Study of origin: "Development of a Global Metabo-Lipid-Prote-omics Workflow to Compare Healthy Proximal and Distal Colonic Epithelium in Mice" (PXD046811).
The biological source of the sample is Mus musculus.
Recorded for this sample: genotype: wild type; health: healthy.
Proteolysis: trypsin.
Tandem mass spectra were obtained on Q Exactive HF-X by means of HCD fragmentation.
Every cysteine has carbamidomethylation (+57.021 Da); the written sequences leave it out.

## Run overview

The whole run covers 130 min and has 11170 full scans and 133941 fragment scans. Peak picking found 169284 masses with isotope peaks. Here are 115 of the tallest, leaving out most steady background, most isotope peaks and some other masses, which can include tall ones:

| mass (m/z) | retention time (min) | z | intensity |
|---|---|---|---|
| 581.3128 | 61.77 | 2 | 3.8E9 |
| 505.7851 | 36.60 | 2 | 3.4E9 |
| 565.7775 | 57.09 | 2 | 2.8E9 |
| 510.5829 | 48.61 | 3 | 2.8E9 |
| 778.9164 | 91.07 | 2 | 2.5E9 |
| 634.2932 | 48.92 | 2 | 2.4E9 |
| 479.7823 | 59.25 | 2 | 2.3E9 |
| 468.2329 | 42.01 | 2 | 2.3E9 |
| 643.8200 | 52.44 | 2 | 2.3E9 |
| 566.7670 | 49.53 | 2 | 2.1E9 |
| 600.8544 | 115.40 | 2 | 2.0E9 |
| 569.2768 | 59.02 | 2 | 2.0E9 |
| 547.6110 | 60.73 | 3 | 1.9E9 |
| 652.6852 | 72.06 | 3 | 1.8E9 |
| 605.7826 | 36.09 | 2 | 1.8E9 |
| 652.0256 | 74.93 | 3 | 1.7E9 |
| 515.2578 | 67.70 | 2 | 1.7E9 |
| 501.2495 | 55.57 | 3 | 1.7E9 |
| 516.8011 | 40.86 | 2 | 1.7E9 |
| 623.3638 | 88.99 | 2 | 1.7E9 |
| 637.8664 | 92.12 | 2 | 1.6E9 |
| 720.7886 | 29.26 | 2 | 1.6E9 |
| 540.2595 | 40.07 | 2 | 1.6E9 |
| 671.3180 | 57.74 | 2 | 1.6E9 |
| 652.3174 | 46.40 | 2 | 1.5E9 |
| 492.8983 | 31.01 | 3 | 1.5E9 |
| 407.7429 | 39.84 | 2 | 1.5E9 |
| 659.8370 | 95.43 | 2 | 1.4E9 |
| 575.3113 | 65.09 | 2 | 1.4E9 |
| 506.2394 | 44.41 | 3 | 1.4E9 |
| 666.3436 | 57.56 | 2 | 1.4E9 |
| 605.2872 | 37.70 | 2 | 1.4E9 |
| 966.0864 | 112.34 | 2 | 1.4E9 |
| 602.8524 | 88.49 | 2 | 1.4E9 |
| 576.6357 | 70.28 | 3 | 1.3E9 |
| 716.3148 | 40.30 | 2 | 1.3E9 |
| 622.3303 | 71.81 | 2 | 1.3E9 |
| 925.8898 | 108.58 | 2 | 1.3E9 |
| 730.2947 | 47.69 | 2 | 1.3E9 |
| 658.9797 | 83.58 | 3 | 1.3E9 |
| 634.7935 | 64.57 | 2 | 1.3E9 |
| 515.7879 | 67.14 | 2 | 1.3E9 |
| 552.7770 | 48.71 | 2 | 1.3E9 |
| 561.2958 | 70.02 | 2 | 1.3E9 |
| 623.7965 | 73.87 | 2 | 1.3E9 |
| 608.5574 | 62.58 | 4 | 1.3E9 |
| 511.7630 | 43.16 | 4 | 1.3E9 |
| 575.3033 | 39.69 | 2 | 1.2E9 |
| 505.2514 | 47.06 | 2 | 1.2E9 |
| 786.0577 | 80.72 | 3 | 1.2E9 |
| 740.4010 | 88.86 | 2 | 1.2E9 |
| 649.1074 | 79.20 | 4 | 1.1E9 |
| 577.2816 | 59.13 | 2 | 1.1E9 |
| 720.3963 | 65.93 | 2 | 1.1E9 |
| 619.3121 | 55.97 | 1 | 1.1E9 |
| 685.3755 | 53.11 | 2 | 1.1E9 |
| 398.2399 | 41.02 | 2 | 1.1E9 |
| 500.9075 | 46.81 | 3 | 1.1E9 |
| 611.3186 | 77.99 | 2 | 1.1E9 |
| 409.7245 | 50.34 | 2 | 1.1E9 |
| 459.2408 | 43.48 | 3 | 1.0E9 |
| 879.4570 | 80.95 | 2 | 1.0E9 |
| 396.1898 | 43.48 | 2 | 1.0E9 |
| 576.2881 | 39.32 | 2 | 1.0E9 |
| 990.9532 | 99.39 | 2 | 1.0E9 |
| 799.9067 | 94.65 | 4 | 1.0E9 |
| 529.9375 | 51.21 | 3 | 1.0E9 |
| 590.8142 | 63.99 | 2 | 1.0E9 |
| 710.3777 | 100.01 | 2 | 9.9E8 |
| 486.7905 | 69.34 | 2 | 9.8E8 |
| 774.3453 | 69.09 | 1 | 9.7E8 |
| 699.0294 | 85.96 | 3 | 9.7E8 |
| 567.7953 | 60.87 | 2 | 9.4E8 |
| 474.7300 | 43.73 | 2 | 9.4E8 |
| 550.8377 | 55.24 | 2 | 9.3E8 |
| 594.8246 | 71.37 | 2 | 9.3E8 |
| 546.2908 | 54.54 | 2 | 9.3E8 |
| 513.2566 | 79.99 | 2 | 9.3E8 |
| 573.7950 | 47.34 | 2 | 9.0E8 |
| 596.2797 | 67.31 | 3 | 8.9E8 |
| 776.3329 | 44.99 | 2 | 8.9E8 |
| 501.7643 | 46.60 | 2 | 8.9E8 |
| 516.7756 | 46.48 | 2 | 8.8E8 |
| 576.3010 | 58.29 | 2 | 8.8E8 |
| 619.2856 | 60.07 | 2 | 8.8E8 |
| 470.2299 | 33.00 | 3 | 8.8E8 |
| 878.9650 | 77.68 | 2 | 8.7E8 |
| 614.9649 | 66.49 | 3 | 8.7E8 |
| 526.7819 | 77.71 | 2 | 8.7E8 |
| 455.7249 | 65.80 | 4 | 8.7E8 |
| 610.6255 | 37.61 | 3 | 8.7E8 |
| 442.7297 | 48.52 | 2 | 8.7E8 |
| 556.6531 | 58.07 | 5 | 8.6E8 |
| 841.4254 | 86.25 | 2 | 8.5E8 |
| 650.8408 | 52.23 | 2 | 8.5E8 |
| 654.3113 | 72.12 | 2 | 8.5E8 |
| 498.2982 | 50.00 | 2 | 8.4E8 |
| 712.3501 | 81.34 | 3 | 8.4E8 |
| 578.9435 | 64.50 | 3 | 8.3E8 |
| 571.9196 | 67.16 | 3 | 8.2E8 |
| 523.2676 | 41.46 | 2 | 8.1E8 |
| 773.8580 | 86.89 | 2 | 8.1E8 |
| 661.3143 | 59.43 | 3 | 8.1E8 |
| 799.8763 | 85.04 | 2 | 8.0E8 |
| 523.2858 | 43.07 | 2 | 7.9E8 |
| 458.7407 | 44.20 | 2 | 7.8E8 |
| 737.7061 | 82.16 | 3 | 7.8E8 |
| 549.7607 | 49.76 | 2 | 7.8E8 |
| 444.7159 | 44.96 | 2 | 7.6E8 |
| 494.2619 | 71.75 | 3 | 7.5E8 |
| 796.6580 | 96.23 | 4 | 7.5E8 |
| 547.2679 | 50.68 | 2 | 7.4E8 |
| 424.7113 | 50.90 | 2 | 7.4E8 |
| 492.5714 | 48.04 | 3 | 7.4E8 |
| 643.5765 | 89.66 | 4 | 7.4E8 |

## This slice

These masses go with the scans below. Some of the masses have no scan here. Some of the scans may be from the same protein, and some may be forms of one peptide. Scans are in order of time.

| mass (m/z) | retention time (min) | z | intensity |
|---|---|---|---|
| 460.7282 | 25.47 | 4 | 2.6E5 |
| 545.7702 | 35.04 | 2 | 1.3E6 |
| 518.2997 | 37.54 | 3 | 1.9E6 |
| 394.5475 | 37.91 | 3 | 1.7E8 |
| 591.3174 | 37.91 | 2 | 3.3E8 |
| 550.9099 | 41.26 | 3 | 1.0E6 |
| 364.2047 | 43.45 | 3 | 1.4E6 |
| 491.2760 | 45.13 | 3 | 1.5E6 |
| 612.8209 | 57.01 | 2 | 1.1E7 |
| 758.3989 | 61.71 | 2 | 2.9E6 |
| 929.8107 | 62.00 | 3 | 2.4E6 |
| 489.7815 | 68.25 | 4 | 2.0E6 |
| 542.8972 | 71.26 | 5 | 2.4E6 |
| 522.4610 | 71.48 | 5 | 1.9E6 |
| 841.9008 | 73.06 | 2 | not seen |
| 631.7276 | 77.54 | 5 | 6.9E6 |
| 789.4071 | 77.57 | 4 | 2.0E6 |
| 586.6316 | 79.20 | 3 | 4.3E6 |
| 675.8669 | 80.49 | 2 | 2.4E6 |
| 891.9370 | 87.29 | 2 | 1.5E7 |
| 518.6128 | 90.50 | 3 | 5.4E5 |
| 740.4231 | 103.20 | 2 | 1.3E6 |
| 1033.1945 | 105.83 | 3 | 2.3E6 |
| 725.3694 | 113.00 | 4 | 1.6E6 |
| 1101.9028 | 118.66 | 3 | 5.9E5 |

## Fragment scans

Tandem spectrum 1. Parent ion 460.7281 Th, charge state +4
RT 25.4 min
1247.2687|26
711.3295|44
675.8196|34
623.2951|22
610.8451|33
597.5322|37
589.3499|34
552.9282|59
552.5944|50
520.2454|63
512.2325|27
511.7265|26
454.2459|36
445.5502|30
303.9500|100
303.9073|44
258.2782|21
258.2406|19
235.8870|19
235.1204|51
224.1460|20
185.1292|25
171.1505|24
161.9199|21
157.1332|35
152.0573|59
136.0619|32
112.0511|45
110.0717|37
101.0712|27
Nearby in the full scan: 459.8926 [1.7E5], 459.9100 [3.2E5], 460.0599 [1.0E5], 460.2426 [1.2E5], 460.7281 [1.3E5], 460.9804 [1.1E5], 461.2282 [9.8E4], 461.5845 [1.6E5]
Matches: {"IAPHAVTQNCQSDSRR": "90%"}
Fragment assignments:
101.0712  immonium Q
110.0717  immonium H
157.1332  a2
185.1292  b2
511.7265  y8++
512.2325  y8++ iso1
520.2454  y13+++
552.5944  y14+++
552.9282  y14+++ iso1
589.3499  b6
675.8196  y11++
711.3295  y12++

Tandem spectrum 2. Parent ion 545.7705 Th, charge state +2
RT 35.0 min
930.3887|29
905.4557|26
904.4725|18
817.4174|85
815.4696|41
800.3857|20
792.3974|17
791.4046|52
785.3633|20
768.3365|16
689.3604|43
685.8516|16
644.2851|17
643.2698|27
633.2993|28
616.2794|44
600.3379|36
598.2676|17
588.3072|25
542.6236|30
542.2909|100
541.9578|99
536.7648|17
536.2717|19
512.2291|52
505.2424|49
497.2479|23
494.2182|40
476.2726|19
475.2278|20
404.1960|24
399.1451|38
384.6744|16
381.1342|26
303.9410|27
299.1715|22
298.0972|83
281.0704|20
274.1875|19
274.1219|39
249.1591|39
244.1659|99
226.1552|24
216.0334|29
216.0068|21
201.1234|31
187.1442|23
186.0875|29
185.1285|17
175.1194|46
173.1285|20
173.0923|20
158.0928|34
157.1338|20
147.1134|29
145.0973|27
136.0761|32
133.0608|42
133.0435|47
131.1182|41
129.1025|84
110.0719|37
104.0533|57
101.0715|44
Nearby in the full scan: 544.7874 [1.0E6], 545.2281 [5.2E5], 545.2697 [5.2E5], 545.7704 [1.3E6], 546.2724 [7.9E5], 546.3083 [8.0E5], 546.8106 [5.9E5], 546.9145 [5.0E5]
Matches: {"LCQTLNEGR": "90%"}
Fragment assignments:
101.0715  immonium Q
133.0435  immonium C(cam)
158.0928  y1-NH3
175.1194  y1
274.1219  b2
475.2278  y4
536.7648  parent-H2O++
588.3072  y5
689.3604  y6
800.3857  y7-NH3
817.4174  y7

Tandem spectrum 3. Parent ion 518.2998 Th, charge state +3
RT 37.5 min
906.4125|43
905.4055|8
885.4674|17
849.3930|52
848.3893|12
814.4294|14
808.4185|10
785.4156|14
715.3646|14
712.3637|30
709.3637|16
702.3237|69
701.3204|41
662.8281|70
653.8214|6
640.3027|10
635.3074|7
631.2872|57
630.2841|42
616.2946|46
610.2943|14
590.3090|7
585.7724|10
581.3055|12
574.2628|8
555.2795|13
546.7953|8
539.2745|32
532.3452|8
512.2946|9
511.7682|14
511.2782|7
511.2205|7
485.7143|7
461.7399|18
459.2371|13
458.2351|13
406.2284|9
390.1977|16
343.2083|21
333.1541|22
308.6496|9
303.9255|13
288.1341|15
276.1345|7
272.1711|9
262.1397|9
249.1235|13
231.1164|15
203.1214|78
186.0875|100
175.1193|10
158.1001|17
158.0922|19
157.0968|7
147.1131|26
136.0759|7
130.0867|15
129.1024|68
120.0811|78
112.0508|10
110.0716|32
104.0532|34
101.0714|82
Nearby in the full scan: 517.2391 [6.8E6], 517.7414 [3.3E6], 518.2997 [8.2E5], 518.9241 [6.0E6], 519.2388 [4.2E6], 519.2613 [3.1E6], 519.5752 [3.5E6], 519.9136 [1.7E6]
Matches: {"RLAISEDHVASVKK": "90%"}
Fragment assignments:
110.0716  immonium H
129.1024  y1-H2O
130.0867  y1-NH3
147.1131  y1
461.7399  b8++
511.2782  b9++
512.2946  parent-H2O+++
532.3452  y5
546.7953  b10++
581.3055  b11-H2O++
590.3090  b11++
785.4156  b7
Probably mixed in: MVSQSHAVVPEGADK/3 at m/z 518.92, with b2 231.1164, y2 262.1397, y4 390.1977, y6 616.2946, y7 715.3646, y8 814.4294, y9 885.4674

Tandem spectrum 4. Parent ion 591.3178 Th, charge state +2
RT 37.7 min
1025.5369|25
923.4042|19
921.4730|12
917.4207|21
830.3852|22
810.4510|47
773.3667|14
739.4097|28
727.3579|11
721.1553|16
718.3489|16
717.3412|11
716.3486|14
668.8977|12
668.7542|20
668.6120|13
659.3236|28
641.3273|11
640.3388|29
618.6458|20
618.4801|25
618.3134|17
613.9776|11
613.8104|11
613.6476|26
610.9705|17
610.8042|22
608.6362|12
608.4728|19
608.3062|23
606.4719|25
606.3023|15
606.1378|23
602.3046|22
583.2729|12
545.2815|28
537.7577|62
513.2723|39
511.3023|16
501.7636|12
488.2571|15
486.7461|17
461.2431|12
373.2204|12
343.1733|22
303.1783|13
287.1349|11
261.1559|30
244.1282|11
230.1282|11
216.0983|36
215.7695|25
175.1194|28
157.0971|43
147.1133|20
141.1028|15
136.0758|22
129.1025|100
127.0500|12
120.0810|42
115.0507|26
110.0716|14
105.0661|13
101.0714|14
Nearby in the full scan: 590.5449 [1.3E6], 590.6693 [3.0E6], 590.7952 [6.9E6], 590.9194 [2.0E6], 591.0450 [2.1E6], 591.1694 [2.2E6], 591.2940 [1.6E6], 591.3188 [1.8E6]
Matches: {"GVSQAVEHINK": "99%"}
Fragment assignments:
101.0714  immonium Q
110.0716  immonium H
129.1025  a2
147.1133  y1
157.0971  b2
244.1282  b3
261.1559  y2
287.1349  SQA internal
461.2431  b9++
511.3023  y4
513.2723  y9++
640.3388  y5
739.4097  y6
810.4510  y7
921.4730  b9
1025.5369  y9

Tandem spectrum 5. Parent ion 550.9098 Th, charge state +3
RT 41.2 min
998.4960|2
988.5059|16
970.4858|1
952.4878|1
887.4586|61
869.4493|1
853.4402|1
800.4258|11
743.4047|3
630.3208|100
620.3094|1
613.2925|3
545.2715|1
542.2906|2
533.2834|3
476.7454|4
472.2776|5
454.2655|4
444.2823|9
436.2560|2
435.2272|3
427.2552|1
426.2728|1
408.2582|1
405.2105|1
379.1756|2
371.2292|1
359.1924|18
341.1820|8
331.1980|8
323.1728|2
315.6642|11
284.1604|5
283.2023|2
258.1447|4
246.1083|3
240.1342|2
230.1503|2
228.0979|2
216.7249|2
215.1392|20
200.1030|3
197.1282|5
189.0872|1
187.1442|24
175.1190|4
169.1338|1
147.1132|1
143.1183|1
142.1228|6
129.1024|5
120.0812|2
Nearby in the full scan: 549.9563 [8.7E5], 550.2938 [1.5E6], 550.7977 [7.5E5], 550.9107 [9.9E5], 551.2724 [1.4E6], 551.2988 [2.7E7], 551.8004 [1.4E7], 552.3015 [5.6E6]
Matches: {"TYHSSGGGFPDGPESR": "60%", "none of these": "40%"}
Fragment assignments:
120.0812  immonium F
175.1190  y1
379.1756  y7++
545.2715  y5
Probably mixed in: ITSGIPQTER/2 at m/z 551.30, with b2 215.1392, b4 359.1924, y3 405.2105, b5 472.2776, y5 630.3208, y6 743.4047, y7 800.4258, y8 887.4586, y9 988.5059

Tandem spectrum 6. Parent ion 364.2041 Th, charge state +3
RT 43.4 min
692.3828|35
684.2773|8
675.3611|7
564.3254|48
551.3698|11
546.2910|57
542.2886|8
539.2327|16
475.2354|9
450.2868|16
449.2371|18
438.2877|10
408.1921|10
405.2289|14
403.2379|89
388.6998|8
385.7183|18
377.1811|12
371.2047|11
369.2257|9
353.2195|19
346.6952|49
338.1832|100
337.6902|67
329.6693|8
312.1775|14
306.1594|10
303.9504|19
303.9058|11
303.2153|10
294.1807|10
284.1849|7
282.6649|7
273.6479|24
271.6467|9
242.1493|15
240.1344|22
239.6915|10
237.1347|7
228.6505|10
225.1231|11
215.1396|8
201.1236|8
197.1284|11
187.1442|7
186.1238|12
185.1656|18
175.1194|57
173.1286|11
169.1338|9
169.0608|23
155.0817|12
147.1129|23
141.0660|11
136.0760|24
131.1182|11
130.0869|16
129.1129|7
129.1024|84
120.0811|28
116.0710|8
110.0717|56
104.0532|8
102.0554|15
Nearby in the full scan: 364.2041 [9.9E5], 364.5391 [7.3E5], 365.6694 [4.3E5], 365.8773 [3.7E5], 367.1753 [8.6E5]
Matches: {"EGVIQNFKR": "99%"}
Fragment assignments:
102.0554  a1
120.0811  immonium F
129.1129  immonium R
169.0608  b2-H2O
175.1194  y1
282.6649  y4++
303.2153  y2
338.1832  y5-NH3++
346.6952  y5++
403.2379  y6++
450.2868  y3
564.3254  y4
675.3611  y5-NH3
692.3828  y5

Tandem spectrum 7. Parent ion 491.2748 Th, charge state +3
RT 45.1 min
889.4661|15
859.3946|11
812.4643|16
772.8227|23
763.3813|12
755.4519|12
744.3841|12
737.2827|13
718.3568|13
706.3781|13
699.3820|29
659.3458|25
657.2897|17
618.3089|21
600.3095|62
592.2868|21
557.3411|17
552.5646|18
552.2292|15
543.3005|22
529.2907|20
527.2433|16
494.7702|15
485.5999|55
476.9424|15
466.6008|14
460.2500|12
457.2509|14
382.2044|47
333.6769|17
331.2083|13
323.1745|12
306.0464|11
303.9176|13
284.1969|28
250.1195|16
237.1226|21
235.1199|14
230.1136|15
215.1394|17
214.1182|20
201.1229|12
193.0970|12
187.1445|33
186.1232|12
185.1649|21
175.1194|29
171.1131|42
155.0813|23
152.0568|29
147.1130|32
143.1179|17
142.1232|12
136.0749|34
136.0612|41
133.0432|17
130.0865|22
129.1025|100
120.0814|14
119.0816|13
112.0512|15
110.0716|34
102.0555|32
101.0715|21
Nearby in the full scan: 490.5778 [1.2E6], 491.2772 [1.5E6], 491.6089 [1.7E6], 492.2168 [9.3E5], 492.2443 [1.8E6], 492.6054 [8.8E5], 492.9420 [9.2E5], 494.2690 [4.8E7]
Matches: no peptide assigned

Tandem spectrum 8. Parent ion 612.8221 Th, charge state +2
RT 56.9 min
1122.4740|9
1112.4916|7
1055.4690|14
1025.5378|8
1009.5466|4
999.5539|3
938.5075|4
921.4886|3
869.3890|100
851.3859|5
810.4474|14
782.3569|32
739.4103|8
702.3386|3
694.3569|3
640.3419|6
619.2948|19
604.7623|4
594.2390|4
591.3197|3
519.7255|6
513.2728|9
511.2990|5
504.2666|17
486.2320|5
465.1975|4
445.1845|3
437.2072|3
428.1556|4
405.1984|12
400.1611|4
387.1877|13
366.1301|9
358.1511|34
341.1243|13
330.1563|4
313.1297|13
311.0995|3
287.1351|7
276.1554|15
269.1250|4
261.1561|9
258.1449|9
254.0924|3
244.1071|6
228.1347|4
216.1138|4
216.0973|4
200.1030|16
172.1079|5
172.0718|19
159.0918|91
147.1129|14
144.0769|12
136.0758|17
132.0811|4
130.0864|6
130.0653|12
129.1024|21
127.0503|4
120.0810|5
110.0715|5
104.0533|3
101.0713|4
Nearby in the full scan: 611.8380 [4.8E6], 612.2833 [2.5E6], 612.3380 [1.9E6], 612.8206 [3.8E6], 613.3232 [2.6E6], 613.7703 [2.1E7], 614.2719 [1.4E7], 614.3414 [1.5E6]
Against scan 4, the neutral mass is about 43.01 Da heavier. Shared peaks include that scan's y1, y2, y4, y5, y6, y7, y9 and y9++. Shifted by that mass: scan 4's b2 to 200.1030, b3 to 287.1351.
Matches: {"(+43.01)-GVSQAVEHINK": "80%", "none of these": "20%"}
Fragment assignments:
101.0713  immonium Q
110.0715  immonium H
129.1024  y1-H2O
130.0864  y1-NH3
147.1129  y1
172.1079  a2
200.1030  b2
261.1561  y2
269.1250  b3-H2O
287.1351  b3
486.2320  b5
504.2666  y9-H2O++
511.2990  y4
513.2728  y9++
640.3419  y5
739.4103  y6
810.4474  y7
938.5075  y8
1025.5378  y9

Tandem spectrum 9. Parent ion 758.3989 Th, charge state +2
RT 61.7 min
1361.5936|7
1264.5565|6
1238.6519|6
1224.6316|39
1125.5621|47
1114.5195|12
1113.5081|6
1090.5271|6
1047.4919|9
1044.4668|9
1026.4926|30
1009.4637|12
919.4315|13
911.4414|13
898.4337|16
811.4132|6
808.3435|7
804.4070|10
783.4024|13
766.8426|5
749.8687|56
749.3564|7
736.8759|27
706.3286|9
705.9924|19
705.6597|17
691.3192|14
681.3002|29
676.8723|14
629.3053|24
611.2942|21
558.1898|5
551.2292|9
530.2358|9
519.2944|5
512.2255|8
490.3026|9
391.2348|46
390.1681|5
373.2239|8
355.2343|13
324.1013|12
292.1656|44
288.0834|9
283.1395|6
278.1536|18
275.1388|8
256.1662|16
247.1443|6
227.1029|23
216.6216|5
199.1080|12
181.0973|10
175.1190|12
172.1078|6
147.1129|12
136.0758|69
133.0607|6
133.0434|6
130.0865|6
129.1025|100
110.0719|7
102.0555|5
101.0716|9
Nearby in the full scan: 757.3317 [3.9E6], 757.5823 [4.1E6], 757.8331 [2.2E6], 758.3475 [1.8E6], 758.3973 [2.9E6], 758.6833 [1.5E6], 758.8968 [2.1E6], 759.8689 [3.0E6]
Matches: {"YKVVQDTYQIMK": "99%"}
Fragment assignments:
101.0716  immonium Q
129.1025  y1-H2O
130.0865  y1-NH3
136.0758  immonium Y
147.1129  y1
275.1388  b2-NH3
278.1536  y2
292.1656  b2
373.2239  b3-H2O
391.2348  b3
490.3026  b4
519.2944  y4
676.8723  y11++
783.4024  y6
898.4337  y7
1009.4637  y8-NH3
1026.4926  y8
1125.5621  b9
1224.6316  y10
1238.6519  b10

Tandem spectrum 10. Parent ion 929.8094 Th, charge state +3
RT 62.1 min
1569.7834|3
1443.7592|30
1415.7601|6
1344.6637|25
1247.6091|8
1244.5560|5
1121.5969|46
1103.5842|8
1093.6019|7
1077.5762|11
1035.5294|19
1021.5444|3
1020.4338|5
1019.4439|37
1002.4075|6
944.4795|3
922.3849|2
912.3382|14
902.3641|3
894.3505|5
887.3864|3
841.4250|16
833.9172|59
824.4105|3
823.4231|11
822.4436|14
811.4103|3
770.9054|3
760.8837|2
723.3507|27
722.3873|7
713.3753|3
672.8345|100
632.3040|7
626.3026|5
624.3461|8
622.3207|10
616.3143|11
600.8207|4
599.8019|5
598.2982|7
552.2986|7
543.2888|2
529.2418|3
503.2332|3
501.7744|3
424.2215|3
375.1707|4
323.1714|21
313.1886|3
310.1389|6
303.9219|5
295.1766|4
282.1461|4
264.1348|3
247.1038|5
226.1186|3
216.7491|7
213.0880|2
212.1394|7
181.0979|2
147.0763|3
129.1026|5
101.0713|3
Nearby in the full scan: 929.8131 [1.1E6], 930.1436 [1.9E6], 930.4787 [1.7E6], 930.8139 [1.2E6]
Matches: {"RPTTPAPTPTTPPQPPDPSKPPPGPMQ": "90%"}
Fragment assignments:
101.0713  immonium Q
147.0763  y1
213.0880  PD internal
226.1186  PQ internal
295.1766  PSK-H2O internal
310.1389  PPD internal
313.1886  PSK internal
323.1714  PPQ internal
375.1707  y3
424.2215  TPPQ internal
501.7744  b10-H2O++
529.2418  y5
552.2986  b11-H2O++
600.8207  b12-H2O++
622.3207  PTTPPQ internal
624.3461  b6
626.3026  y6
632.3040  PPQPPD internal
672.8345  y13++
713.3753  b14-H2O++
722.3873  b14++
723.3507  y7
770.9054  b15++
822.4436  b8
833.9172  y16++
1035.5294  y10
1093.6019  a11
1103.5842  b11-H2O
1121.5969  b11
1247.6091  y12
1344.6637  y13
1415.7601  a14
1443.7592  b14
1569.7834  y15

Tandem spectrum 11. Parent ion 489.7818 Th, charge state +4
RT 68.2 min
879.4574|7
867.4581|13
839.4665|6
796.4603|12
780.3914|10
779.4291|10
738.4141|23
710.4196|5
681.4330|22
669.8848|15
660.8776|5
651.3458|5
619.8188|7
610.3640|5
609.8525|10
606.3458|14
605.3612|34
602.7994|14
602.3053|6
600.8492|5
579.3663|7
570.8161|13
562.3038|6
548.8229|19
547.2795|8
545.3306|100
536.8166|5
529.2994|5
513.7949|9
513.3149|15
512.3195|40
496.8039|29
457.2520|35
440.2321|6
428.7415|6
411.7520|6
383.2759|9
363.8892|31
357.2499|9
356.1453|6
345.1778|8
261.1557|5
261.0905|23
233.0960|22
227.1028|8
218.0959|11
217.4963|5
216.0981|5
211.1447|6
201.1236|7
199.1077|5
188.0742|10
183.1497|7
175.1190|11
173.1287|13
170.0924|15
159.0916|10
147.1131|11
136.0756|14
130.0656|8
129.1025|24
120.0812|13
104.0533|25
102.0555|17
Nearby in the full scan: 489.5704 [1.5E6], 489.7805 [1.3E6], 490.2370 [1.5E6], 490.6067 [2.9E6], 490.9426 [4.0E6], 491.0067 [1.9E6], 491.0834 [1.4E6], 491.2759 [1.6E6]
Matches: {"RLLEPEEPGLSRPPLPR": "99%"}
Fragment assignments:
102.0555  immonium E
175.1190  y1
356.1453  EPE internal
363.8892  y10+++
383.2759  b3
411.7520  y7++
496.8039  y9++
512.3195  b4
536.8166  y10-NH3++
545.3306  y10++
579.3663  y5
600.8492  y11-H2O++
609.8525  y11++
710.4196  a6
738.4141  b6
839.4665  a7
867.4581  b7

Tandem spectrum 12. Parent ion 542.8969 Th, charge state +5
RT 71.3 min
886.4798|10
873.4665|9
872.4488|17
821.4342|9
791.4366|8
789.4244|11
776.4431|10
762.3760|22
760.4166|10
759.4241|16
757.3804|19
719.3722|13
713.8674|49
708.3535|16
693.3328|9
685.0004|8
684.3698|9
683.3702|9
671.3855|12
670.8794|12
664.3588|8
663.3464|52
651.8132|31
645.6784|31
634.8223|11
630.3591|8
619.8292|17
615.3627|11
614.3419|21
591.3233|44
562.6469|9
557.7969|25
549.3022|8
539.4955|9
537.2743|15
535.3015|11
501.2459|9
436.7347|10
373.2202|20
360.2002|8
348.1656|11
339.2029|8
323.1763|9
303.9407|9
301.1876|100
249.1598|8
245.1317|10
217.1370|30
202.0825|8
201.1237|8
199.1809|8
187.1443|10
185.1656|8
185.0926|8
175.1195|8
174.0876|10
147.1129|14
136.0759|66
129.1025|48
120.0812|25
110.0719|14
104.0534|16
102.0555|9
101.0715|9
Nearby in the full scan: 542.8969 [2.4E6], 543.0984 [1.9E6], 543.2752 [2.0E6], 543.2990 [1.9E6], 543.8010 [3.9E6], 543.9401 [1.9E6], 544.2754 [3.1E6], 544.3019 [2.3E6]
Matches: {"QVHIGQLYSTDKLIIENQEKPRT": "99%"}
Fragment assignments:
101.0715  a1
102.0555  y1-H2O
110.0719  immonium H
136.0759  immonium Y
323.1763  b6-H2O++
348.1656  b3-NH3
373.2202  y3
436.7347  y7++
501.2459  y8++
535.3015  b5
539.4955  parent-NH3^5
557.7969  y9++
591.3233  y15+++
614.3419  y10++
630.3591  y5
645.6784  y16+++
663.3464  b6
670.8794  y11++
671.3855  y11++ iso1
683.3702  y17+++
759.4241  b7-NH3
776.4431  b7
872.4488  y7
886.4798  y15++

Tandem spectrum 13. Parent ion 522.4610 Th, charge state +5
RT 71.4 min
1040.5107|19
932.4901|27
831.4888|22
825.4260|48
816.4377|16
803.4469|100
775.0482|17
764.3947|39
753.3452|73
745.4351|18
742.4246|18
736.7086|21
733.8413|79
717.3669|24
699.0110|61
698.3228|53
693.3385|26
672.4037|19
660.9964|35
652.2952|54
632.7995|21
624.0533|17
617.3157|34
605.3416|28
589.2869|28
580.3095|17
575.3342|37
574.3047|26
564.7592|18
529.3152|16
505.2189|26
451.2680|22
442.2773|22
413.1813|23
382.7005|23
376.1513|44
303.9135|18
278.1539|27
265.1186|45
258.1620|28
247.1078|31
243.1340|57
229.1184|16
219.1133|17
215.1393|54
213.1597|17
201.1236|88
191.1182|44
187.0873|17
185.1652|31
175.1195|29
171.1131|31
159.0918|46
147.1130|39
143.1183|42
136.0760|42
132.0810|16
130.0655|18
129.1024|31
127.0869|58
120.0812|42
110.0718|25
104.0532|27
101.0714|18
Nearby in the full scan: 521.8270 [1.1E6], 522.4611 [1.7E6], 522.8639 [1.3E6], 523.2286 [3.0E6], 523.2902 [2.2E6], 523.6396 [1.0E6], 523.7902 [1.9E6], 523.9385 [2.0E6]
Matches: {"VWDLNMEGRPVETHQVHEYLR": "99%"}
Fragment assignments:
101.0714  immonium Q
104.0532  immonium M
110.0718  immonium H
136.0760  immonium Y
159.0918  immonium W
175.1195  y1
258.1620  a2
451.2680  y3
574.3047  y14+++
580.3095  y4
617.3157  y15+++
660.9964  y16+++
699.0110  y17+++
717.3669  y5
736.7086  y18+++
775.0482  y19+++
816.4377  y6

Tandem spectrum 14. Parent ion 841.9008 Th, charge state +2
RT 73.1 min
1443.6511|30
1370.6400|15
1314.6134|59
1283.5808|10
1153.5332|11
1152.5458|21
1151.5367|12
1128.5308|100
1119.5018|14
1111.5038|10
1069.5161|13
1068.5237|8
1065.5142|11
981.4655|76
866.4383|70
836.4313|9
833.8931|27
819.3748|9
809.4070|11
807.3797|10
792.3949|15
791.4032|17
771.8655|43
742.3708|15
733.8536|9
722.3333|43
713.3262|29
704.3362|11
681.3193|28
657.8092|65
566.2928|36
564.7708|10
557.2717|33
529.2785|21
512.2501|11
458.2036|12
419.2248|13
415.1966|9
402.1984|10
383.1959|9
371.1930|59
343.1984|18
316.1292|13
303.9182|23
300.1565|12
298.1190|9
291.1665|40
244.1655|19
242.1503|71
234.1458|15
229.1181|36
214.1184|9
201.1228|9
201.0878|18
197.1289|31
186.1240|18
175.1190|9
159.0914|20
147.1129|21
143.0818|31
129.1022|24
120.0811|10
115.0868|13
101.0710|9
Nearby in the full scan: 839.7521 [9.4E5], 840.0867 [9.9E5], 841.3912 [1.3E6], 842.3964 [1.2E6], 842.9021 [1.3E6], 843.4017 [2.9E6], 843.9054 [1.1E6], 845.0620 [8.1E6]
Matches: {"EAISMSCITNGSGISR": "90%"}
Fragment assignments:
175.1190  y1
201.0878  b2
383.1959  b4-H2O
791.4032  y8
1151.5367  y11

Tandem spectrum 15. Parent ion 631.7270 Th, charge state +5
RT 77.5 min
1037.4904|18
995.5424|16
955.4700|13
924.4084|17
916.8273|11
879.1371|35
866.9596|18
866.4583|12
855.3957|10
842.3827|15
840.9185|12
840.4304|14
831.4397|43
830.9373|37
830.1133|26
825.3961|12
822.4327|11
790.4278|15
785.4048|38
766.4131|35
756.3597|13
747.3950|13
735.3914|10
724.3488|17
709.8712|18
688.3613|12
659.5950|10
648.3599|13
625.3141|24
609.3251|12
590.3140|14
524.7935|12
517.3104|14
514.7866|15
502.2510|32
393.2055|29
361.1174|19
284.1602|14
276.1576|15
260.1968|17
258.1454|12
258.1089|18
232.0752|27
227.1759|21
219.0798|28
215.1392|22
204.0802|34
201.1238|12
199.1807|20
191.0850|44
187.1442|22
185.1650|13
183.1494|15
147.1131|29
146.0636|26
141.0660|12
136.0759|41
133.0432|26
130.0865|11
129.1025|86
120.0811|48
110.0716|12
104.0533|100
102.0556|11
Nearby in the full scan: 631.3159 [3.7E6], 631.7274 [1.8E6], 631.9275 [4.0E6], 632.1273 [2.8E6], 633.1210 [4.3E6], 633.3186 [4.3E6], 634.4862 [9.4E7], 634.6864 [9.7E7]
Matches: {"MSSTIFSTGGKDPLSANHSLKPLPSVPEEK": "90%"}
Fragment assignments:
102.0556  immonium E
104.0533  immonium M
110.0716  immonium H
120.0811  immonium F
129.1025  y1-H2O
130.0865  y1-NH3
147.1131  y1
191.0850  a2
219.0798  b2
258.1454  y2-H2O
276.1576  y2
284.1602  PSV internal
393.2055  y7++
502.2510  y4
648.3599  y18+++
688.3613  y6
785.4048  y7
830.1133  y24+++
855.3957  b8
866.9596  y16++
879.1371  y25+++
916.8273  y26+++
995.5424  y9

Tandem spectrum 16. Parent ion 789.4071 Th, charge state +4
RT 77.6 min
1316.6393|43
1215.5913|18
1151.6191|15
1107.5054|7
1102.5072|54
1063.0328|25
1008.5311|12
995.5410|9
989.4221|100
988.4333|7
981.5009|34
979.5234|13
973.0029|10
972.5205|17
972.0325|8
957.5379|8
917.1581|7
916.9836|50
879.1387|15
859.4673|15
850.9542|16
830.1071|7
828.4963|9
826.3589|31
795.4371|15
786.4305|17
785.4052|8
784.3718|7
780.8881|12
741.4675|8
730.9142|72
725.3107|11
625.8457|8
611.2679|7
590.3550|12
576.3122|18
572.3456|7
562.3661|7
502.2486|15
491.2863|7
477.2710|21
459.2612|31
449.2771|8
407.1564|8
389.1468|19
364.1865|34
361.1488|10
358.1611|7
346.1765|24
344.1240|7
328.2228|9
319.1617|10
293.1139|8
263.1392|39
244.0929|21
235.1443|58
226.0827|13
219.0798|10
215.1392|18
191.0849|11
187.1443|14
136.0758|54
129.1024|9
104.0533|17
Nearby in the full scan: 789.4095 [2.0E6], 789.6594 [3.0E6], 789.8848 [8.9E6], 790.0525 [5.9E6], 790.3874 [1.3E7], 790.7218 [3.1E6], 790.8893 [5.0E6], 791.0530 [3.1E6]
The same neutral mass as scan 15, in a different charge state and at about the same time. The peaks in common include scan 15's b2, y4, y7, y9, y24+++ and y25+++.
Matches: {"MSSTIFSTGGKDPLSANHSLKPLPSVPEEK": "90%"}
Fragment assignments:
104.0533  immonium M
129.1024  y1-H2O
191.0849  a2
219.0798  b2
389.1468  b4-H2O
407.1564  b4
502.2486  y4
730.9142  y13++
785.4052  y7
830.1071  y24+++
879.1387  y25+++
972.0325  y18++
979.5234  y28+++
995.5410  y9
1008.5311  y29+++

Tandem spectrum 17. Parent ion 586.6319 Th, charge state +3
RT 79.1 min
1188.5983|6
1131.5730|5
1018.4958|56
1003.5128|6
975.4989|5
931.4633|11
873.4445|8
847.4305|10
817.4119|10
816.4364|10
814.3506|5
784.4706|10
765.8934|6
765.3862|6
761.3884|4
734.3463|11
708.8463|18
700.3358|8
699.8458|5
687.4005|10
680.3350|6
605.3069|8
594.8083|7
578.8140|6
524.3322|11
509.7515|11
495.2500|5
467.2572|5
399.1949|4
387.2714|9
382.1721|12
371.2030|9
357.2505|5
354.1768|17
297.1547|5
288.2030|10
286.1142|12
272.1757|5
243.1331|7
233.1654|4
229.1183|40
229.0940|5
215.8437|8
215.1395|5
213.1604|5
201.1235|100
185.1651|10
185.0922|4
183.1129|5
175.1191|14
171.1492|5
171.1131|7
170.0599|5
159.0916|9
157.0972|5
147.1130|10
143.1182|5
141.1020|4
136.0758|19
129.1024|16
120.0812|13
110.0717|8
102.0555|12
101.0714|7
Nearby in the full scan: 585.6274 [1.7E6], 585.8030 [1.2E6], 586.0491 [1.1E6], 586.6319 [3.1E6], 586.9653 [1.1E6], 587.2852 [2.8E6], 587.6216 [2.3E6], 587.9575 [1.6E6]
Matches: {"DILGGNGISDEYHVIR": "99%"}
Fragment assignments:
102.0555  immonium E
110.0717  immonium H
136.0758  immonium Y
143.1182  LG-CO internal
171.1131  LG internal
175.1191  y1
185.1651  VI-CO internal
201.1235  a2
213.1604  VI internal
229.0940  GGN internal
229.1183  b2
286.1142  GGNG internal
288.2030  y2
387.2714  y3
509.7515  y8++
524.3322  y4
594.8083  y10++
680.3350  y12++
687.4005  y5
699.8458  y13-H2O++
700.3358  y13-NH3++
708.8463  y13++
765.3862  y14++
765.8934  y14++ iso1
816.4364  y6
931.4633  y7
1018.4958  y8
1131.5730  y9
1188.5983  y10

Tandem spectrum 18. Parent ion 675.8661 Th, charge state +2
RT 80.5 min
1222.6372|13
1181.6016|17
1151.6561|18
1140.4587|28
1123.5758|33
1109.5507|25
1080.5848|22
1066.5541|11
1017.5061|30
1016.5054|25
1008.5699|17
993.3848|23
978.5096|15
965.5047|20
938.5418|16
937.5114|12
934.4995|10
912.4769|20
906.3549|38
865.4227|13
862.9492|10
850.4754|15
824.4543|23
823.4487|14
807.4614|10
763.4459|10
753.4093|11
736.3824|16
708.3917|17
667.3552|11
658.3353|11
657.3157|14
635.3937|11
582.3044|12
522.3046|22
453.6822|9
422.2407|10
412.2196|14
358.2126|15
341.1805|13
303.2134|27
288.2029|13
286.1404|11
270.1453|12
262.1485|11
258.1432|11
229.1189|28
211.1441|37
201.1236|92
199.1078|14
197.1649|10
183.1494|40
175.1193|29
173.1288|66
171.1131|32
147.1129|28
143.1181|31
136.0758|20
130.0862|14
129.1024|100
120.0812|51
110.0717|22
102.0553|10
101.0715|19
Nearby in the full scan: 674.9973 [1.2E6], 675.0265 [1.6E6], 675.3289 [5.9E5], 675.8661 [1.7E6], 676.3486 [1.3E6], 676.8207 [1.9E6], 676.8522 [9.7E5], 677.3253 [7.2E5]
Matches: {"KLMLEWQFQK": "99%"}
Fragment assignments:
101.0715  immonium Q
102.0553  immonium E
120.0812  immonium F
129.1024  y1-H2O
130.0862  y1-NH3
147.1129  y1
258.1432  y2-NH3
422.2407  y3
667.3552  parent-NH3++
736.3824  y5
865.4227  y6
912.4769  b7-NH3
978.5096  y7
1109.5507  y8
1222.6372  y9

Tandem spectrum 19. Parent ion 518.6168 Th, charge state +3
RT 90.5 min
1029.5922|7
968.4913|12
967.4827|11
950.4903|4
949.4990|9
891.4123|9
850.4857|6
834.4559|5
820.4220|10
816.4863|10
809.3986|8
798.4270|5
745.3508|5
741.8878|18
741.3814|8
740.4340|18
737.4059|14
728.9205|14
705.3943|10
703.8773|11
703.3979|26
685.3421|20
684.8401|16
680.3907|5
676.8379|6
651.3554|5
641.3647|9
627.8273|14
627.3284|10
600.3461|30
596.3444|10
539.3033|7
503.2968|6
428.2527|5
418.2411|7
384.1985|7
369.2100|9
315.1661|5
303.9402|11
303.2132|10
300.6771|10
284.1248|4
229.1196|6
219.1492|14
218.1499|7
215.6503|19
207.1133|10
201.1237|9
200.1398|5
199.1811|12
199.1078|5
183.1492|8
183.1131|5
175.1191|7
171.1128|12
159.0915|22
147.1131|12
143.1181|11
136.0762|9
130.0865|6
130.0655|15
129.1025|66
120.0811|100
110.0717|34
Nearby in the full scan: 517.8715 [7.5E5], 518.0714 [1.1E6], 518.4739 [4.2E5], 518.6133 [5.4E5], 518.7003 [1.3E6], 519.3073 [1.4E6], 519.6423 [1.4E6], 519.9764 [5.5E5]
Matches: {"FSELKDFEQLVAK": "90%"}
Fragment assignments:
120.0811  immonium F
129.1025  y1-H2O
130.0865  y1-NH3
147.1131  y1
200.1398  y2-H2O
201.1237  y2-NH3
207.1133  a2
218.1499  y2
539.3033  y9++
651.3554  y11-H2O++
703.8773  y12++
949.4990  y8
Probably mixed in: TPLSALGLKPHNPADILLHPTGVAR/5 at m/z 518.50, with y1 175.1191, b2 199.1078, y5 503.2968, y6 600.3461, y7 737.4059, y8 850.4857

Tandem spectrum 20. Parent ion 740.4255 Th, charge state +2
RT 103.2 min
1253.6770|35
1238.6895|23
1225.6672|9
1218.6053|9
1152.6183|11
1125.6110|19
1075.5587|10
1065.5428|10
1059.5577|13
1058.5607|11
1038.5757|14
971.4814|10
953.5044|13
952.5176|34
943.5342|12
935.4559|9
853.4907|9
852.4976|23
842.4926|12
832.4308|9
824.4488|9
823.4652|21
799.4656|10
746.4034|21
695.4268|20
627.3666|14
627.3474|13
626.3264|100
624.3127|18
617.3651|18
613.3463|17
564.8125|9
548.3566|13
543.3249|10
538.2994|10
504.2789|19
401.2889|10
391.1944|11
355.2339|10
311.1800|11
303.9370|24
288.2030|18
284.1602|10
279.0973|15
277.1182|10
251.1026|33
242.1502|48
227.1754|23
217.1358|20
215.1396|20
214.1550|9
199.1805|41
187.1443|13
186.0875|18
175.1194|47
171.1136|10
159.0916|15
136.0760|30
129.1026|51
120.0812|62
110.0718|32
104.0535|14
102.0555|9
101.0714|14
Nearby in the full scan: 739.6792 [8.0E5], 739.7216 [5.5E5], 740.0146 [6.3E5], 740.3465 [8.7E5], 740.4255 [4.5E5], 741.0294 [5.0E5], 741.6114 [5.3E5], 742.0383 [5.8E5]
Matches: {"IITSLEATLLSYR": "85%", "IQLSWLLPPQER": "5%"}
The evidence is split between these peptides.
Fragment assignments (top candidate):
102.0555  immonium E
136.0760  immonium Y
175.1194  y1
199.1805  a2
227.1754  b2
538.2994  y4
627.3474  y11++
823.4652  y7
952.5176  y8
1152.6183  y10
1253.6770  y11

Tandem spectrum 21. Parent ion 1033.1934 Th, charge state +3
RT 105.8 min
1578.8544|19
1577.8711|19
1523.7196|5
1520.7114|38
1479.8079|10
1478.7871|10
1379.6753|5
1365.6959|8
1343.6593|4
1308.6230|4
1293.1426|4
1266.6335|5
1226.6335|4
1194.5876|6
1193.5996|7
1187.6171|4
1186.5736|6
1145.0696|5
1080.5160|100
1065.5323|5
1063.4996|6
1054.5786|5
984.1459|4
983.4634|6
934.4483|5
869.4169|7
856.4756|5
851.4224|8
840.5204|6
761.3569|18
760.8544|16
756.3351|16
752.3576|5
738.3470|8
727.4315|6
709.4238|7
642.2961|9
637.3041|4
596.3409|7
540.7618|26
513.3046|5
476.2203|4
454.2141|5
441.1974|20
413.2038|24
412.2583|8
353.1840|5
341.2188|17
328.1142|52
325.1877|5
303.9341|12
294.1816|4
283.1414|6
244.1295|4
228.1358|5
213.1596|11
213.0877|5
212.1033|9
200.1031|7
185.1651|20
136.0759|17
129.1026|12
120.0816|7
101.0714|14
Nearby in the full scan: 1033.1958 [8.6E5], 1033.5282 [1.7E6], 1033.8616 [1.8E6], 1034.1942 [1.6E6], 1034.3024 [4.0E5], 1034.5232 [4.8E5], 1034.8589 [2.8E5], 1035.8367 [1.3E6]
Matches: {"IVQATTLLTMDKYVPDDIPNINSTCFK": "99%"}
Fragment assignments:
101.0714  immonium Q
120.0816  immonium F
129.1026  y1-H2O
136.0759  immonium Y
185.1651  a2
200.1031  QA internal
212.1033  PN internal
213.0877  PD internal
213.1596  b2
228.1358  VQ internal
244.1295  DK internal
294.1816  y2
325.1877  IPN internal
328.1142  PDD internal
341.2188  b3
412.2583  b4
441.1974  PDDI internal
454.2141  y3
476.2203  TMDK internal
513.3046  b5
540.7618  y9++
596.3409  b6-H2O
642.2961  y5
709.4238  b7-H2O
727.4315  b7
752.3576  y13-NH3++
756.3351  y6
760.8544  y13++
761.3569  y13++ iso1
840.5204  b8
851.4224  y7-H2O
869.4169  y7
983.4634  y8
1054.5786  b10-H2O
1063.4996  y9-NH3
1080.5160  y9
1187.6171  b11
1193.5996  y10
1293.1426  y22++
1308.6230  y11
1343.6593  y23++
1478.7871  b13
1520.7114  y13
1577.8711  b14

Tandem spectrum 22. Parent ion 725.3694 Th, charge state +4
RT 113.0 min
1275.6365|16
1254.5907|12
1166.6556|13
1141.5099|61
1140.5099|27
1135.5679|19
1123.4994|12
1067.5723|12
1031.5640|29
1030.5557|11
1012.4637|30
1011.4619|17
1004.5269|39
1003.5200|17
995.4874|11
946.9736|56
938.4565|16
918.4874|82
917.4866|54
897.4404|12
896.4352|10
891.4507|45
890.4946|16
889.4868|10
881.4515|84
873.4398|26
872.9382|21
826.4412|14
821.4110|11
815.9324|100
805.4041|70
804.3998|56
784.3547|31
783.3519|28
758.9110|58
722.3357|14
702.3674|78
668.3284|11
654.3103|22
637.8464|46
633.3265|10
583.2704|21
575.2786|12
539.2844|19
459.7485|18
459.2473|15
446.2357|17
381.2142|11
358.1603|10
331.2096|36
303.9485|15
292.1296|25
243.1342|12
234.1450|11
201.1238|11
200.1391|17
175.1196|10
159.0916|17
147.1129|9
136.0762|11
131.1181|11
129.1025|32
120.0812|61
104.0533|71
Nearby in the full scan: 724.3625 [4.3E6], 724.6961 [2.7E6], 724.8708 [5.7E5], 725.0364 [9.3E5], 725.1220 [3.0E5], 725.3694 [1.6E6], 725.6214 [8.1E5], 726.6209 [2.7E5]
Matches: {"AKTQLMSMLMMNLESRPVIFEDVGR with an M+2 precursor": "99%"}
Fragment assignments:
104.0533  immonium M
120.0812  immonium F
175.1196  y1
200.1391  b2
243.1342  LE internal
331.2096  y3
446.2357  y4
575.2786  y5
637.8464  y11++
702.3674  y12++
758.9110  y13++
815.9324  y14++
872.9382  y15-NH3++
873.4398  b8-H2O
881.4515  y15++
891.4507  b8
938.4565  y16-NH3++
946.9736  y16++
1003.5200  y17++
1004.5269  b9
1135.5679  b10

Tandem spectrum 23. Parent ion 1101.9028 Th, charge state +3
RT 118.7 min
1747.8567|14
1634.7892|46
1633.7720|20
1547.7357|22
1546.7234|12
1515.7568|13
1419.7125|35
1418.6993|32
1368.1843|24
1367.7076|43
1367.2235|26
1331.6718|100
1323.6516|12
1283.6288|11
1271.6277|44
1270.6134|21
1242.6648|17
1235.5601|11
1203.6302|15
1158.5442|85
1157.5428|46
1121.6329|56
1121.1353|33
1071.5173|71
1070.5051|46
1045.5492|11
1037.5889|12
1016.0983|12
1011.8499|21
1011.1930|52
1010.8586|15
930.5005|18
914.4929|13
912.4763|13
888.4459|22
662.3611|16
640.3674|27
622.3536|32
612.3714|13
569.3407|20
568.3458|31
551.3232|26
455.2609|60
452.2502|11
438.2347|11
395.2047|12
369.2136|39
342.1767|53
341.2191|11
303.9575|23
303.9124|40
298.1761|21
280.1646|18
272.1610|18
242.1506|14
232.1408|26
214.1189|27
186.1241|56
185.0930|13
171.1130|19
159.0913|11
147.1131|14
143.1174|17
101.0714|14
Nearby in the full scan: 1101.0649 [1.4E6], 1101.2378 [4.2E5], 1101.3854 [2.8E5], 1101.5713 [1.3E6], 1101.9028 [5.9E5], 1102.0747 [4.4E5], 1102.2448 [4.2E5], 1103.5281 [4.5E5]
Matches: {"GITPSLAPCEGDGLN(+0.98)ALLEDLQSQHQALLLK with an M+1 precursor": "45%", "GITPSLAPCEGDGLNALLEDLQ(+0.98)SQHQALLLK with an M+1 precursor": "15%", "GITPSLAPCEGDGLNALLEDLQSQHQ(+0.98)ALLLK with an M+1 precursor": "15%", "GITPSLAPCEGDGLNALLEDLQSQ(+0.98)HQALLLK with an M+1 precursor": "10%", "none of these": "15%"}
Fragment assignments (top candidate):
101.0714  immonium Q
143.1174  a2
147.1131  y1
171.1130  b2
272.1610  b3
341.2191  a4
369.2136  b4
438.2347  b5-H2O
551.3232  b6-H2O
612.3714  a7
622.3536  b7-H2O
640.3674  b7
1011.1930  y28+++
1203.6302  y22++
1323.6516  y24-NH3++

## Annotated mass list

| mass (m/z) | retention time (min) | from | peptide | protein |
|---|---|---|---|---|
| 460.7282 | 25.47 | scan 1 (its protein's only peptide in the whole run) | IAPHAVTQNCQSDSRR | Gimap7 (rests on one peptide) |
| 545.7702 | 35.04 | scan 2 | LCQTLNEGR | Syne2 |
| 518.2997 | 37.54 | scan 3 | RLAISEDHVASVKK | Eml4 |
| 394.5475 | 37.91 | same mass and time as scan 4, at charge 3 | GVSQAVEHINK | Eno1 |
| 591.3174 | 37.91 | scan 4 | GVSQAVEHINK | Eno1 |
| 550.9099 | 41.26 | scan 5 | TYHSSGGGFPDGPESR (uncertain) | Arvcf, if the peptide is right |
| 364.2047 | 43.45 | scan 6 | EGVIQNFKR | Afdn |
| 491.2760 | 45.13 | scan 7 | unlabelled | - |
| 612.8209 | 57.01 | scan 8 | (+43.01)-GVSQAVEHINK (uncertain) | Eno1, if the peptide is right |
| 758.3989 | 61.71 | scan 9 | YKVVQDTYQIMK | Hgs |
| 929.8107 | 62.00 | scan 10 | RPTTPAPTPTTPPQPPDPSKPPPGPMQ | Ppp1r11 |
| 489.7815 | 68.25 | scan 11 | RLLEPEEPGLSRPPLPR | Afdn |
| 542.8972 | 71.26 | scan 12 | QVHIGQLYSTDKLIIENQEKPRT | Lyrm4 |
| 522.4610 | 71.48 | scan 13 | VWDLNMEGRPVETHQVHEYLR | Ppp2r2d |
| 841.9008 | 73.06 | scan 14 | EAISMSCITNGSGISR | Eml4 |
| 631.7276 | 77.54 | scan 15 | MSSTIFSTGGKDPLSANHSLKPLPSVPEEK | Pak2 |
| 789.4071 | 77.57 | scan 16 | MSSTIFSTGGKDPLSANHSLKPLPSVPEEK | Pak2 |
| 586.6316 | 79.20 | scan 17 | DILGGNGISDEYHVIR | Gcdh |
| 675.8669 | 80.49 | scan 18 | KLMLEWQFQK | Afdn |
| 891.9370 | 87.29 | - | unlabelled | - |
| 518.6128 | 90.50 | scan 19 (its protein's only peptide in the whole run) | FSELKDFEQLVAK | Tbc1d8b (rests on one peptide) |
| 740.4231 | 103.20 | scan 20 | IITSLEATLLSYR | Syne2 |
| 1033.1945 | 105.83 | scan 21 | IVQATTLLTMDKYVPDDIPNINSTCFK | Afdn |
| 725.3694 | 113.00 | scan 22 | AKTQLMSMLMMNLESRPVIFEDVGR with an M+2 precursor | Pmpca |
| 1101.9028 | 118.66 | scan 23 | GITPSLAPCEGDGLN(+0.98)ALLEDLQSQHQALLLK with an M+1 precursor (uncertain) | Syne2 |

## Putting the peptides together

- Scans 2, 20 and 23: 3 peptides of Nesprin-2 (Syne2, Q6ZWQ0). These scans cover residues 2781-2811, 3262-3274 and 4881-4889 of its 6874 residues.
- Scans 3 and 14: 2 peptides of Echinoderm microtubule-associated protein-like 4 (Eml4, Q3UMY5). These scans cover residues 51-64 and 76-91 of its 988 residues.
- Scans 6, 11, 18 and 21: 4 peptides of Afadin (Afdn, Q9QZQ1). These scans cover residues 151-159, 846-872, 1557-1566 and 1672-1688 of its 1820 residues.